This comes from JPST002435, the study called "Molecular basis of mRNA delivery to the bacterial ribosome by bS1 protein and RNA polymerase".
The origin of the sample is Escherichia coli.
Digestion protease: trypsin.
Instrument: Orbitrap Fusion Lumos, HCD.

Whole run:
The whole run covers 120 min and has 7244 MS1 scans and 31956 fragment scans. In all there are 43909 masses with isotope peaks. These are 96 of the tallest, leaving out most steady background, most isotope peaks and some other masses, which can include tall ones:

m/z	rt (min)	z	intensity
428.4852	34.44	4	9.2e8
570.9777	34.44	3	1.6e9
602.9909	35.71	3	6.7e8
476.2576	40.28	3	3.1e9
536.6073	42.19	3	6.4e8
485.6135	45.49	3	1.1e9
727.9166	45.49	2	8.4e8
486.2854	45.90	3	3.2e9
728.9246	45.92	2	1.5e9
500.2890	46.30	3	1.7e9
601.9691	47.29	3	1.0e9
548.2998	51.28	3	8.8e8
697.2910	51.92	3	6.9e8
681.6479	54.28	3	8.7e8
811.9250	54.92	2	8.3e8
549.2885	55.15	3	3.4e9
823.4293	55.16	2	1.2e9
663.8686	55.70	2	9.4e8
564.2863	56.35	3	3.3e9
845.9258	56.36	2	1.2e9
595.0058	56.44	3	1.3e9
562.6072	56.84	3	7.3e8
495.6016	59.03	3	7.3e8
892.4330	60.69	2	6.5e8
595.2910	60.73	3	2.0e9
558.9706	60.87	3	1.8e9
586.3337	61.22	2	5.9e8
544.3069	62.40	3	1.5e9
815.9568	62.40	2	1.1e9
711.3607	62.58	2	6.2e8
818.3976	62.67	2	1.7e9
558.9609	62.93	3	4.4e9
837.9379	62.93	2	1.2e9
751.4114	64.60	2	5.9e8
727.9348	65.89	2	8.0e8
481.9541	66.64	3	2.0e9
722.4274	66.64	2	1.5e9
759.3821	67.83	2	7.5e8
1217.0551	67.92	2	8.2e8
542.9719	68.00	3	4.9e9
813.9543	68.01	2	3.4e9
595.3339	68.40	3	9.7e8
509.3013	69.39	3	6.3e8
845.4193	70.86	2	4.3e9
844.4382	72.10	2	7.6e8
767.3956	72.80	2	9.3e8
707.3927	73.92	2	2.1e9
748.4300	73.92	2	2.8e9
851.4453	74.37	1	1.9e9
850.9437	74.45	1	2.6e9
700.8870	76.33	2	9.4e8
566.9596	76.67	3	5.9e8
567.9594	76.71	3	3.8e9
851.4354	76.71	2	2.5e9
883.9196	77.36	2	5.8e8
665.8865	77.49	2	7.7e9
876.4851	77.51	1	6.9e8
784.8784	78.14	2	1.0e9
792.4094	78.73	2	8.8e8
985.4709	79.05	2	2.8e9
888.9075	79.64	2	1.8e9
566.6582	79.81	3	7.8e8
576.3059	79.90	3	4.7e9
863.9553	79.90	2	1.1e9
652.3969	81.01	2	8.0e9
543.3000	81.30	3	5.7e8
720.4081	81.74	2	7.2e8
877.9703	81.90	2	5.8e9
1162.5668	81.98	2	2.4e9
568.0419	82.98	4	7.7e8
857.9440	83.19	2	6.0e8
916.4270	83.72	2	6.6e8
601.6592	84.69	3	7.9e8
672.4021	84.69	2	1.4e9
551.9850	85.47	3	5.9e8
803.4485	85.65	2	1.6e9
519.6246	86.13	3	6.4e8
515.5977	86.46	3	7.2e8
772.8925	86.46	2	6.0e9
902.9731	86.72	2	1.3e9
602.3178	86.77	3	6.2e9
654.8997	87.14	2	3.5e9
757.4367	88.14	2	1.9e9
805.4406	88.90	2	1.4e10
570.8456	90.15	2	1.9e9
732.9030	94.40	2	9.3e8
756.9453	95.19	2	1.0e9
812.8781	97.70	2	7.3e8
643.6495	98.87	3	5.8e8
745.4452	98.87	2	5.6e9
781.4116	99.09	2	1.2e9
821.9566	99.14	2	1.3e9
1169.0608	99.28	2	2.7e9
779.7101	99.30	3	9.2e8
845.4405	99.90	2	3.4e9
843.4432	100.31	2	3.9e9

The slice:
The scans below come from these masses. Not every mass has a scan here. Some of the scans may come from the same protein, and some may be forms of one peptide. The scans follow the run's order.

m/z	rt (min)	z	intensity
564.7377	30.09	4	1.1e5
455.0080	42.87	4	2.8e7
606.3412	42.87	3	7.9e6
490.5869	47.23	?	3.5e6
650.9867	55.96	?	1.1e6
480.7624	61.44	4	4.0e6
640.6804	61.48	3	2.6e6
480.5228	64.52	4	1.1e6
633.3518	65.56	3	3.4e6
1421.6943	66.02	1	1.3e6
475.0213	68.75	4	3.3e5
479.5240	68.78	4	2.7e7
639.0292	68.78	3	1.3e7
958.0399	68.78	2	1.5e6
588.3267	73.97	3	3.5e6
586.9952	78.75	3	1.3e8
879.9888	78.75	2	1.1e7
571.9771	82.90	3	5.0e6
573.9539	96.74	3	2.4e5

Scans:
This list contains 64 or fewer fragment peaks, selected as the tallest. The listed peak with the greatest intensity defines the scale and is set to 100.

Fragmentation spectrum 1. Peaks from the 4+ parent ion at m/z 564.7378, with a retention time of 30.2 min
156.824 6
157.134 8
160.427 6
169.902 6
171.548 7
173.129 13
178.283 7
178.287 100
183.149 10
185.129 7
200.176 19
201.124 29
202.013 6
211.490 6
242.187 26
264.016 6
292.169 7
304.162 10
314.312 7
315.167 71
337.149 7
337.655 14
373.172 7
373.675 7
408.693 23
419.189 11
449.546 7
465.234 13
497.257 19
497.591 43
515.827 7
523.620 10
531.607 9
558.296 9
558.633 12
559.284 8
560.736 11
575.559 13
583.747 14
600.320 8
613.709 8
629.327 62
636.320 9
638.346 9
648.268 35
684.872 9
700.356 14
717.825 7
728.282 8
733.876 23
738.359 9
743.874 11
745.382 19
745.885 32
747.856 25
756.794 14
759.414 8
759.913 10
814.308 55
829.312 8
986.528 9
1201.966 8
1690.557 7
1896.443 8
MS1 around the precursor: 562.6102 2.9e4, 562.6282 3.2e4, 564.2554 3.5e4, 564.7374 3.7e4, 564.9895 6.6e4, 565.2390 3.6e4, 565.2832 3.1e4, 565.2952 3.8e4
Suggested sequence: HQAISATHC(+57.02)C(+57.02)EC(+57.02)GDPIDER
Conf.: fairly high, 90%
Source protein: Conjugal transfer protein TraR (AU473_22640, A0AAN1ALQ8)
Fragment annotation:
304.16 → y2
315.17 → y5(2+)
419.19 → y3
575.56 → b15(3+)
583.75 → b10(2+)
629.33 → y5
648.27 → b11(2+)
728.28 → b12(2+)
756.79 → b13(2+)
814.31 → b14(2+)

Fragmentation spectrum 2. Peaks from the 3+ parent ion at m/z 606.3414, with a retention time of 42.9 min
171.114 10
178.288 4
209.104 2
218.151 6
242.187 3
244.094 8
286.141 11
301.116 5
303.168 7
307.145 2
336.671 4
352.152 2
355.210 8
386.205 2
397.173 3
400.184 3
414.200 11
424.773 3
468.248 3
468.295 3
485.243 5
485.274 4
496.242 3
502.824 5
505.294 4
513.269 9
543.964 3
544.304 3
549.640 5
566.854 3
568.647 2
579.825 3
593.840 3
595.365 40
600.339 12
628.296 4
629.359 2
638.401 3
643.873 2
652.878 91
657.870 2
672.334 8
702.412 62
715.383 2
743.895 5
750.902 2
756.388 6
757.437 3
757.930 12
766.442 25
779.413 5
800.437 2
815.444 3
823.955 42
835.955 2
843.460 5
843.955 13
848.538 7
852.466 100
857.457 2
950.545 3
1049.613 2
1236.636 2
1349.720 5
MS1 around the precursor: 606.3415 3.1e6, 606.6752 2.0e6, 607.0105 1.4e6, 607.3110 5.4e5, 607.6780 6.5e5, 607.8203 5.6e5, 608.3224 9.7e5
Suggested sequence: LGDQVDGQRPLAVIHAK
Conf.: high, 99%
Source protein: Thymidine phosphorylase (deoA, Q8XB35)
Fragment annotation:
171.11 → b2
209.10 → int(HA)
218.15 → y2
244.09 → int(DQ)
286.14 → b3
301.12 → int(GDQ)
355.21 → y3
386.21 → a4
397.17 → b4-NH3
400.18 → int(GDQV)
414.20 → b4
424.77 → y8(2+)
468.30 → y4
485.24 → b9(2+)
485.27 → a5
496.24 → b5-NH3
502.82 → y9(2+)
513.27 → b5
549.64 → y15(3+)
566.85 → y10(2+)
568.65 → y16(3+)
595.37 → y11(2+)
600.34 → precursor-H2O(3+)
628.30 → b6
638.40 → y6
643.87 → y12-H2O(2+)
652.88 → y12(2+)
702.41 → y13(2+)
757.44 → y14-H2O(2+)
757.93 → y14-NH3(2+)
766.44 → y14(2+)
800.44 → b15(2+)
815.44 → y15-NH3(2+)
823.96 → y15(2+)
835.96 → b16(2+)
843.46 → y16-H2O(2+)
843.96 → y16-NH3(2+)
848.54 → y8
852.47 → y16(2+)
1349.72 → b13

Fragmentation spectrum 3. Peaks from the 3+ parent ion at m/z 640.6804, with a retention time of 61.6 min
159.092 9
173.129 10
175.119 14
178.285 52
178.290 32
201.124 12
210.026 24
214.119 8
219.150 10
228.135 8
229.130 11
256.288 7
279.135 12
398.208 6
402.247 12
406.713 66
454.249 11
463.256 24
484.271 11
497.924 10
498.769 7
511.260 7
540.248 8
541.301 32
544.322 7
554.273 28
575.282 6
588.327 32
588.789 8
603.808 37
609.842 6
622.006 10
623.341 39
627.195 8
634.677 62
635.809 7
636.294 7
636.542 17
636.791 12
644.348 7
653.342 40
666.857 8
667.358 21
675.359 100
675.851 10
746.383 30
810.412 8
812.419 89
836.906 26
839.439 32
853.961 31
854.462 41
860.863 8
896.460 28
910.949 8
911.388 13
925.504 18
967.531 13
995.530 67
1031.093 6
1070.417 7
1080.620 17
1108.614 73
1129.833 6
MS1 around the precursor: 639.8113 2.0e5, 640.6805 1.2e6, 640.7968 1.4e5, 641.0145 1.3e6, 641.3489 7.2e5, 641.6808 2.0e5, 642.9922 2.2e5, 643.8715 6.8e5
Suggested sequence: GGVSLRPGDGVIHSWLNR
Conf.: high, 99%
Source protein: Aconitate hydratase B (acnB, P36683)
Fragment annotation:
159.09 → W immonium
173.13 → int(SL-CO)
175.12 → y1
201.12 → int(SL)
214.12 → b3
228.14 → int(LN)
402.25 → y3
406.71 → y6(2+)
454.25 → y7-H2O(2+)
463.26 → y7(2+)
541.30 → y9(2+)
588.33 → y4
623.34 → b13(2+)
634.68 → precursor-H2O(3+)
666.86 → b14(2+)
675.36 → y5
675.85 → y12(2+)
812.42 → y6
839.44 → b9
853.96 → y15(2+)
854.46 → y15(2+) 13C
896.46 → b10
925.50 → y7
967.53 → a11
995.53 → b11
1080.62 → a12
1108.61 → b12

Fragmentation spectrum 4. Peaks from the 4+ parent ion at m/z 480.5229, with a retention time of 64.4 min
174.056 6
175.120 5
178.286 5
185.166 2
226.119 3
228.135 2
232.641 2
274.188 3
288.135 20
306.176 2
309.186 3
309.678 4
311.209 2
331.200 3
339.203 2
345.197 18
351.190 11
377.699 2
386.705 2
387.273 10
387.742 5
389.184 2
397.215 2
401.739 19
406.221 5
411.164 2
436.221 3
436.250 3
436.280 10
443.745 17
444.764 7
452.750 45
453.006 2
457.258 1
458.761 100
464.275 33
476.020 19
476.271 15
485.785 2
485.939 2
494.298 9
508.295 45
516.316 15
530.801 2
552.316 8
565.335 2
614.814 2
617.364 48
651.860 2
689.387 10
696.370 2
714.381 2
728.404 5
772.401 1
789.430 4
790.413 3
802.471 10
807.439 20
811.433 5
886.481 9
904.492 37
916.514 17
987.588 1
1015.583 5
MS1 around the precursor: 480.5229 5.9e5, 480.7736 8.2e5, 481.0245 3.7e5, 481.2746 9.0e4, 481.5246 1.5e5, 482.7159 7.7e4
Suggested sequence: RGHIPGALNVPW(+3.99)TELVR
Conf.: fairly high, 90%
Source protein: 3-mercaptopyruvate sulfurtransferase (sseA, P58388)
Fragment annotation:
175.12 → y1
226.12 → int(PGA)
228.14 → int(LN)
232.64 → b4(2+)
274.19 → y2
288.14 → int(PW(+3.99))
306.18 → b9(3+)
309.19 → y5(2+)
309.68 → b6(2+)
339.20 → b10(3+)
345.20 → b7(2+)
351.19 → b3
387.27 → y3
389.18 → int(PW(+3.99)T)
401.74 → b8(2+)
436.28 → a4
443.75 → y7-H2O(2+)
452.75 → y7(2+)
458.76 → b9(2+)
464.28 → b4
476.02 → precursor-H2O(4+)
476.27 → precursor-NH3(4+)
508.30 → b10(2+)
516.32 → y4
552.32 → int(PGALNV)
617.36 → y5
651.86 → b12(2+)
689.39 → b7
728.40 → y13(2+)
789.43 → y6-H2O
790.41 → y6-NH3
802.47 → b8
807.44 → y6
886.48 → y7-H2O
904.49 → y7
916.51 → b9
987.59 → a10
1015.58 → b10

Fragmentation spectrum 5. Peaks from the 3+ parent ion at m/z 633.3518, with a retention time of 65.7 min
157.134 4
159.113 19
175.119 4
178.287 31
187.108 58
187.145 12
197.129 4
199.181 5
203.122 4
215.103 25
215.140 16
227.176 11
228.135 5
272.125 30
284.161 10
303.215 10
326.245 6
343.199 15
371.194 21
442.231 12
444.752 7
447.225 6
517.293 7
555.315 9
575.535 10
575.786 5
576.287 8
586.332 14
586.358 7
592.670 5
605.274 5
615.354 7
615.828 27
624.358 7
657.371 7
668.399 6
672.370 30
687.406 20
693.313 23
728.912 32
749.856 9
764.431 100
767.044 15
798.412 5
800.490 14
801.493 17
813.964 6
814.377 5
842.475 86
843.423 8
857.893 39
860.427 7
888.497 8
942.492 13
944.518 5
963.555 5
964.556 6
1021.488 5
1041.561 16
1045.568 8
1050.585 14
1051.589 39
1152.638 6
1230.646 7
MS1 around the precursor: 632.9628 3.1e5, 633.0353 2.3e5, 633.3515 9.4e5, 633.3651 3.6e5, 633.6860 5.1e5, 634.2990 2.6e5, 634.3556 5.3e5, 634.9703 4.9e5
Suggested sequence: DVGVAIIGQTSSLAPADKR
Conf.: high, 99%
Source protein: Thymidine phosphorylase (deoA, Q8XB35)
Fragment annotation:
175.12 → y1
187.11 → a2
199.18 → int(II-CO)
215.10 → b2
227.18 → int(II)
228.14 → int(GVA)
272.13 → b3
303.22 → y2
343.20 → a4
371.19 → b4
442.23 → b5
555.32 → b6
586.33 → y5
615.83 → y12(2+)
657.37 → y6
668.40 → b7
672.37 → y13(2+)
728.91 → y14(2+)
764.43 → y15(2+)
813.96 → y16(2+)
842.48 → y17(2+)
944.52 → y9
1041.56 → b11
1045.57 → y10
1230.65 → y12

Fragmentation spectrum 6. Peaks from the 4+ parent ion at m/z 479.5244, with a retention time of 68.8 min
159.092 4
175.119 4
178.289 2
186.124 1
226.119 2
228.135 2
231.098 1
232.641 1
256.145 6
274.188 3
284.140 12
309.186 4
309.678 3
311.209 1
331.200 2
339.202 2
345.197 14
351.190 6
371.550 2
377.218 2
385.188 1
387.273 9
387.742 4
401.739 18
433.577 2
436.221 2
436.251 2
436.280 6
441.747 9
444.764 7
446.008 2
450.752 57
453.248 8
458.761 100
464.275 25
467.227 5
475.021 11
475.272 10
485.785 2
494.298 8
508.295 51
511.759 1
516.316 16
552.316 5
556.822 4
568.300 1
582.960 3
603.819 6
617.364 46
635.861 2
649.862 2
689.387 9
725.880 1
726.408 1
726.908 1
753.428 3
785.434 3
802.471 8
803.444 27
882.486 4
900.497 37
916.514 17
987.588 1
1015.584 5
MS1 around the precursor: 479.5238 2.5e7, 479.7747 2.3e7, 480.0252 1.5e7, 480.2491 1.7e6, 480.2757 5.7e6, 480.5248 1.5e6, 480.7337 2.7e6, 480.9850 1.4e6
Relative to scan 4, this peptide measures about 3.99 Da lighter. Shared peaks include scan 4's b10(2+), b10(3+), y1, y2, y3, y4, y5 and y5(2+). Shifted by that mass, divided by the ion's charge: that scan's b12(2+) to 649.86, y6 to 803.44, y7 to 900.50, y7(2+) to 450.75, y13(2+) to 726.41.
Suggested sequence: RGHIPGALNVPWTELVR
Conf.: high, 99%
Source protein: 3-mercaptopyruvate sulfurtransferase (sseA, P58388)
Fragment annotation:
159.09 → W immonium
175.12 → y1
226.12 → int(PGA)
228.14 → int(LN)
231.10 → int(TE)
232.64 → b4(2+)
256.15 → int(PW-CO)
274.19 → y2
284.14 → int(PW)
309.19 → y5(2+)
309.68 → b6(2+)
339.20 → b10(3+)
345.20 → b7(2+)
351.19 → b3
371.55 → b11(3+)
385.19 → int(PWT)
387.27 → y3
401.74 → b8(2+)
433.58 → b12(3+)
436.28 → a4
441.75 → y7-H2O(2+)
450.75 → y7(2+)
453.25 → int(PGALN)
458.76 → b9(2+)
464.28 → b4
475.02 → precursor-H2O(4+)
475.27 → precursor-NH3(4+)
508.30 → b10(2+)
516.32 → y4
552.32 → int(PGALNV)
556.82 → b11(2+)
617.36 → y5
649.86 → b12(2+)
689.39 → b7
726.41 → y13(2+)
726.91 → y13(2+) 13C
802.47 → b8
803.44 → y6
882.49 → y7-H2O
900.50 → y7
916.51 → b9
987.59 → a10
1015.58 → b10

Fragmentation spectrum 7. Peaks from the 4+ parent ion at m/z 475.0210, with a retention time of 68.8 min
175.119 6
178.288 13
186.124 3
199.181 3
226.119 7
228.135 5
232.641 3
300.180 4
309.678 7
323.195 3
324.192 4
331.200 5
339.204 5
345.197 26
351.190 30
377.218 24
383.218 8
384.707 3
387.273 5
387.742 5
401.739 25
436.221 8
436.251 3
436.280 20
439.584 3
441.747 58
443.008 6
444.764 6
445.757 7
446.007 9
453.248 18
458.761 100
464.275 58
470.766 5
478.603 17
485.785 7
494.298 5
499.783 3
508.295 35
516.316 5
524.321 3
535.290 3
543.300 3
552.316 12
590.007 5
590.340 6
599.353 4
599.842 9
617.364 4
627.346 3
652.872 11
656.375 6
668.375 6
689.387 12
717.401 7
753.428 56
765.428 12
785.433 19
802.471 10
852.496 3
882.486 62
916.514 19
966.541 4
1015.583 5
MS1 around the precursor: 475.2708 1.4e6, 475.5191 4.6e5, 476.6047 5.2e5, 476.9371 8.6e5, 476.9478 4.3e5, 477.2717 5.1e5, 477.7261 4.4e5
Relative to scan 6, this peptide measures about 18.01 Da lighter. Shared peaks include scan 6's b8(2+), b9, b9(2+), b10, b10(2+), y1, y3 and y4. Moved by the same mass, divided by the ion's charge: that scan's y5 to 599.35, y5(2+) to 300.18, y6 to 785.43, y7 to 882.49, y7(2+) to 441.75.
Suggested sequence: RGHIPGALNVPWT(-18.01)ELVR
Conf.: fairly high, 85%
Source protein: 3-mercaptopyruvate sulfurtransferase (sseA, P58388)
Fragment annotation:
175.12 → y1
226.12 → int(PGA)
228.14 → int(LN)
232.64 → b4(2+)
300.18 → y5(2+)
309.68 → b6(2+)
323.20 → a3
339.20 → int(IPGA)
345.20 → b7(2+)
351.19 → b3
384.71 → y6-NH3(2+)
387.27 → y3
401.74 → b8(2+)
436.28 → a4
441.75 → y7(2+)
453.25 → int(PGALN)
458.76 → b9(2+)
464.28 → b4
470.77 → precursor-NH3(4+)
499.78 → b10-NH3(2+)
508.30 → b10(2+)
516.32 → y4
552.32 → int(PGALNV)
599.35 → y5
689.39 → b7
717.40 → y13(2+)
765.43 → y14-NH3(2+)
785.43 → y6
802.47 → b8
882.49 → y7
916.51 → b9
1015.58 → b10

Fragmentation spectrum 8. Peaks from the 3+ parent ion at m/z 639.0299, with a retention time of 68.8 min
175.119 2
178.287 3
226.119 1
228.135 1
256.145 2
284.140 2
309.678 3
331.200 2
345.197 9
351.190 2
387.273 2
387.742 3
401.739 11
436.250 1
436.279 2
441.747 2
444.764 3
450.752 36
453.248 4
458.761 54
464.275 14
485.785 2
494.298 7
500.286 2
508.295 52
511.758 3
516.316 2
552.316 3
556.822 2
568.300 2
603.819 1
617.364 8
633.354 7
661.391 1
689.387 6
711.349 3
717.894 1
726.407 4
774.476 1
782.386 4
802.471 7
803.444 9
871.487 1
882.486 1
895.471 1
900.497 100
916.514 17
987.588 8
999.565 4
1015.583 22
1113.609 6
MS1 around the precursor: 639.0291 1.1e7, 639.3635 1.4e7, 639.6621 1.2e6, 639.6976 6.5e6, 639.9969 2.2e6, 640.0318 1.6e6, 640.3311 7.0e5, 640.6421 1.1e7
The same neutral mass as scan 6, in a different charge state and at about the same time. The peaks in common include that scan's y1, y3, y4, y5, y6, y7, y7(2+) and y13(2+).
Suggested sequence: RGHIPGALNVPWTELVR
Conf.: high, 99%
Source protein: 3-mercaptopyruvate sulfurtransferase (sseA, P58388)
Fragment annotation:
175.12 → y1
226.12 → int(PGA)
228.14 → int(LN)
256.15 → int(PW-CO)
284.14 → int(PW)
309.68 → b6(2+)
345.20 → b7(2+)
351.19 → b3
387.27 → y3
401.74 → b8(2+)
436.28 → a4
441.75 → y7-H2O(2+)
450.75 → y7(2+)
453.25 → int(PGALN)
458.76 → b9(2+)
464.28 → b4
500.29 → y8(2+)
508.30 → b10(2+)
516.32 → y4
552.32 → int(PGALNV)
556.82 → b11(2+)
617.36 → y5
633.35 → precursor-NH3(3+)
661.39 → a7
689.39 → b7
717.89 → y13-NH3(2+)
726.41 → y13(2+)
774.48 → a8
802.47 → b8
803.44 → y6
882.49 → y7-H2O
900.50 → y7
916.51 → b9
987.59 → a10
999.57 → y8
1015.58 → b10
1113.61 → y9

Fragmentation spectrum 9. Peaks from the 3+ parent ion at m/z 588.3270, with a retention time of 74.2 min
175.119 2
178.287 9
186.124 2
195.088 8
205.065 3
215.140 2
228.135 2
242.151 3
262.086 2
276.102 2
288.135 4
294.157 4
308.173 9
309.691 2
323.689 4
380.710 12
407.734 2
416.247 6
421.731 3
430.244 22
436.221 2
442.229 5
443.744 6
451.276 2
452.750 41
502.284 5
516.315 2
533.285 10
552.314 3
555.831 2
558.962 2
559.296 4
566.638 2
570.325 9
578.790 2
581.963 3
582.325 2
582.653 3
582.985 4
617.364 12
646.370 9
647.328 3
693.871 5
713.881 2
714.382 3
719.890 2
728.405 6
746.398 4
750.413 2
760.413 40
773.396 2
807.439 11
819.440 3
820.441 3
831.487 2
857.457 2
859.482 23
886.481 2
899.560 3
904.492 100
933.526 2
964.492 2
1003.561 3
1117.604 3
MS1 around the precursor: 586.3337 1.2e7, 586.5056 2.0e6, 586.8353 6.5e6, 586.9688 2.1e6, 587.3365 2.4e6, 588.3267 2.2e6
Relative to scan 4, this peptide measures about 156.10 Da lighter. The peaks in common include that scan's y1, y4, y5, y6, y7, y7(2+) and y13(2+). Shifted by that mass, divided by the ion's charge: scan 4's b3 to 195.09 (b2 here), b4 to 308.17 (b3 here), b7 to 533.29 (b6 here), b8 to 646.37 (b7 here), b8(2+) to 323.69 (b7(2+) here).
Suggested sequence: GHIPGALNVPW(+3.99)TELVR
Conf.: fairly high, 90%
Source protein: 3-mercaptopyruvate sulfurtransferase (sseA, P58388)
Fragment annotation:
175.12 → y1
195.09 → b2
228.14 → int(LN)
242.15 → int(GAL)
288.14 → int(PW(+3.99))
308.17 → b3
323.69 → b7(2+)
380.71 → b8(2+)
421.73 → b9-NH3(2+)
430.24 → b9(2+)
443.74 → y7-H2O(2+)
452.75 → y7(2+)
502.28 → y8(2+)
516.32 → y4
533.29 → b6
552.31 → int(PGALNV)
582.33 → precursor-H2O(3+)
582.65 → precursor-NH3(3+)
582.99 → precursor-NH3(3+) 13C
617.36 → y5
646.37 → b7
719.89 → y13-NH3(2+)
728.41 → y13(2+)
760.41 → b8
807.44 → y6
831.49 → a9
859.48 → b9
886.48 → y7-H2O
904.49 → y7
1003.56 → y8
1117.60 → y9

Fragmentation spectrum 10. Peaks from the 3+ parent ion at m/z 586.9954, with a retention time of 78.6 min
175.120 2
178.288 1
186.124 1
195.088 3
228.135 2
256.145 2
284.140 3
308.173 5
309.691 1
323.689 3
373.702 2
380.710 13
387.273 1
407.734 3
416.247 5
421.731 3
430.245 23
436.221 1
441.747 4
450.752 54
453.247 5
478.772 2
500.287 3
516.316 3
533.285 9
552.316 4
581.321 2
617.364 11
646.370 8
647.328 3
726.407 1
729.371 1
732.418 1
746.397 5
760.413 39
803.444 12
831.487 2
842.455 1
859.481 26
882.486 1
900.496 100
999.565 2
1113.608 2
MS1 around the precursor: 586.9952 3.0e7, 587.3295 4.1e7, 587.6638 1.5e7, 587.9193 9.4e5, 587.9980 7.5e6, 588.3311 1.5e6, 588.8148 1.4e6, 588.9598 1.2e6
Compared with scan 9, this peptide measures about 3.99 Da lighter. Recurring here: that scan's b7(2+), b8, b8(2+), b9, b9(2+), y1, y4 and y5. Shifted by that mass, divided by the ion's charge: that scan's y6 to 803.44, y7 to 900.50, y7(2+) to 450.75, y8 to 999.57, y8(2+) to 500.29.
Suggested sequence: GHIPGALNVPWTELVR
Conf.: high, 99%
Source protein: 3-mercaptopyruvate sulfurtransferase (sseA, P58388)
Fragment annotation:
175.12 → y1
195.09 → b2
228.14 → int(LN)
256.15 → int(PW-CO)
284.14 → int(PW)
308.17 → b3
323.69 → b7(2+)
380.71 → b8(2+)
387.27 → y3
421.73 → b9-NH3(2+)
430.25 → b9(2+)
441.75 → y7-H2O(2+)
450.75 → y7(2+)
453.25 → int(PGALN)
478.77 → b10(2+)
500.29 → y8(2+)
516.32 → y4
533.29 → b6
552.32 → int(PGALNV)
581.32 → precursor-NH3(3+)
617.36 → y5
646.37 → b7
726.41 → y13(2+)
732.42 → a8
760.41 → b8
803.44 → y6
831.49 → a9
842.46 → b9-NH3
859.48 → b9
882.49 → y7-H2O
900.50 → y7
999.57 → y8
1113.61 → y9

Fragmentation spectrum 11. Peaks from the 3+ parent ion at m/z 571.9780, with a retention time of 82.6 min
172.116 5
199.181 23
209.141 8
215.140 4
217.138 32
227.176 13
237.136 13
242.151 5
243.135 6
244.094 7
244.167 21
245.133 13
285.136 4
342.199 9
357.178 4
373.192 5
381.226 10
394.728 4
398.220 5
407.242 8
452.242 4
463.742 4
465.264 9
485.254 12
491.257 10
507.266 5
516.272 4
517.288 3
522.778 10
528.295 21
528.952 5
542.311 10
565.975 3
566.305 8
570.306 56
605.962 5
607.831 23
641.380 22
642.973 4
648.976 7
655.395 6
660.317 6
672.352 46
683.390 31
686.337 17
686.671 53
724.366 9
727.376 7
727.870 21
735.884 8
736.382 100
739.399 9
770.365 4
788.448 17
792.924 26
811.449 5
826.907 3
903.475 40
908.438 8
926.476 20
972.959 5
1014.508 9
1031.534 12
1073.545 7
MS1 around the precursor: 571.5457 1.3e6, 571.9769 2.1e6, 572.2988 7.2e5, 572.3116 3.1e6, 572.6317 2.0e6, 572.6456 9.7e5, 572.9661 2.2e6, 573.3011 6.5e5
Suggested sequence: HVLGYLQDFLFHPK
Conf.: high, 99%
Source protein: ATP-binding protein Uup (uup, P43672)
Fragment annotation:
209.14 → a2
237.14 → b2
242.15 → int(LQ)
244.09 → int(QD)
244.17 → y2
285.14 → int(FH)
342.20 → b6(2+)
357.18 → int(LQD)
381.23 → y3
394.73 → y6(2+)
398.22 → int(LFH)
407.24 → b4
452.24 → y7(2+)
463.74 → b8(2+)
507.27 → y8-H2O(2+)
516.27 → y8(2+)
528.30 → y4
542.31 → a5
565.98 → precursor-H2O(3+)
566.31 → precursor-NH3(3+)
570.31 → b5
641.38 → y5
655.40 → a6
683.39 → b6
727.38 → b12-NH3(2+)
735.88 → b12(2+)
739.40 → y12(2+)
788.45 → y6
811.45 → b7
903.48 → y7
926.48 → b8
1014.51 → y8-NH3
1031.53 → y8
1073.55 → b9

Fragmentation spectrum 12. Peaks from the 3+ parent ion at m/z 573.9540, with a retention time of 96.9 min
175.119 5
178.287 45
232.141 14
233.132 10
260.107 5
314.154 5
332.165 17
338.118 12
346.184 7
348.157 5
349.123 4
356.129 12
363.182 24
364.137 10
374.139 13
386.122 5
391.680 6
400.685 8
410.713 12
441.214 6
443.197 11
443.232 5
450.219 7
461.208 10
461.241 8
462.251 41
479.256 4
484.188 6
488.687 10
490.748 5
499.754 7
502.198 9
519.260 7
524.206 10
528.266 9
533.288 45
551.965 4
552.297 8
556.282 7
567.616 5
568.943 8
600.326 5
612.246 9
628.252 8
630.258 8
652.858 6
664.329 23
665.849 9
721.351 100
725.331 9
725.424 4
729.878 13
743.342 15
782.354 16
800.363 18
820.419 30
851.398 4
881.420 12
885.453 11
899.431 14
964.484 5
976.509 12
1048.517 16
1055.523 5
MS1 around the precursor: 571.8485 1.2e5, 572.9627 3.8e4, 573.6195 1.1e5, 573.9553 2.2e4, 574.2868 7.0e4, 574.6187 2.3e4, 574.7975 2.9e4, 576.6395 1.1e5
Suggested sequence: not identified

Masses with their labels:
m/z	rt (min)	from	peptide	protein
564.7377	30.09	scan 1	HQAISATHC(+57.02)C(+57.02)EC(+57.02)GDPIDER	Conjugal transfer protein TraR (A0AAN1ALQ8)
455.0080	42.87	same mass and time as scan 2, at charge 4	LGDQVDGQRPLAVIHAK	deoA
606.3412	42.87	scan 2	LGDQVDGQRPLAVIHAK	deoA
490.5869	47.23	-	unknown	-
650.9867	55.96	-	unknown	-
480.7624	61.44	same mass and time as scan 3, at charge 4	GGVSLRPGDGVIHSWLNR	acnB
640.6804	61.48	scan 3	GGVSLRPGDGVIHSWLNR	acnB
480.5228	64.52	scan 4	RGHIPGALNVPW(+3.99)TELVR	sseA
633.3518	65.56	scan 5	DVGVAIIGQTSSLAPADKR	deoA
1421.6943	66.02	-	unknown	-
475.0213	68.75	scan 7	RGHIPGALNVPWT(-18.01)ELVR	sseA
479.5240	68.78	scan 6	RGHIPGALNVPWTELVR	sseA
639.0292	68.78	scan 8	RGHIPGALNVPWTELVR	sseA
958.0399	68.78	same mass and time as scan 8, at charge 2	RGHIPGALNVPWTELVR	sseA
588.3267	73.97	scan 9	GHIPGALNVPW(+3.99)TELVR	sseA
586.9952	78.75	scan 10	GHIPGALNVPWTELVR	sseA
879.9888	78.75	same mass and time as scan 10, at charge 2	GHIPGALNVPWTELVR	sseA
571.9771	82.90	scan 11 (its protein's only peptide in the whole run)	HVLGYLQDFLFHPK	uup (rests on one peptide)
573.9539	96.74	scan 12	unknown	-

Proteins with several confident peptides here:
- Scans 2 and 5: 2 peptides of Thymidine phosphorylase (deoA, Q8XB35). These scans cover residues 148-166 and 389-405 of its 440 residues.
- Scans 4, 6, 7, 8, 9 and 10: 2 peptides of 3-mercaptopyruvate sulfurtransferase (sseA, P58388). These scans cover residues 193-209 of its 281 residues.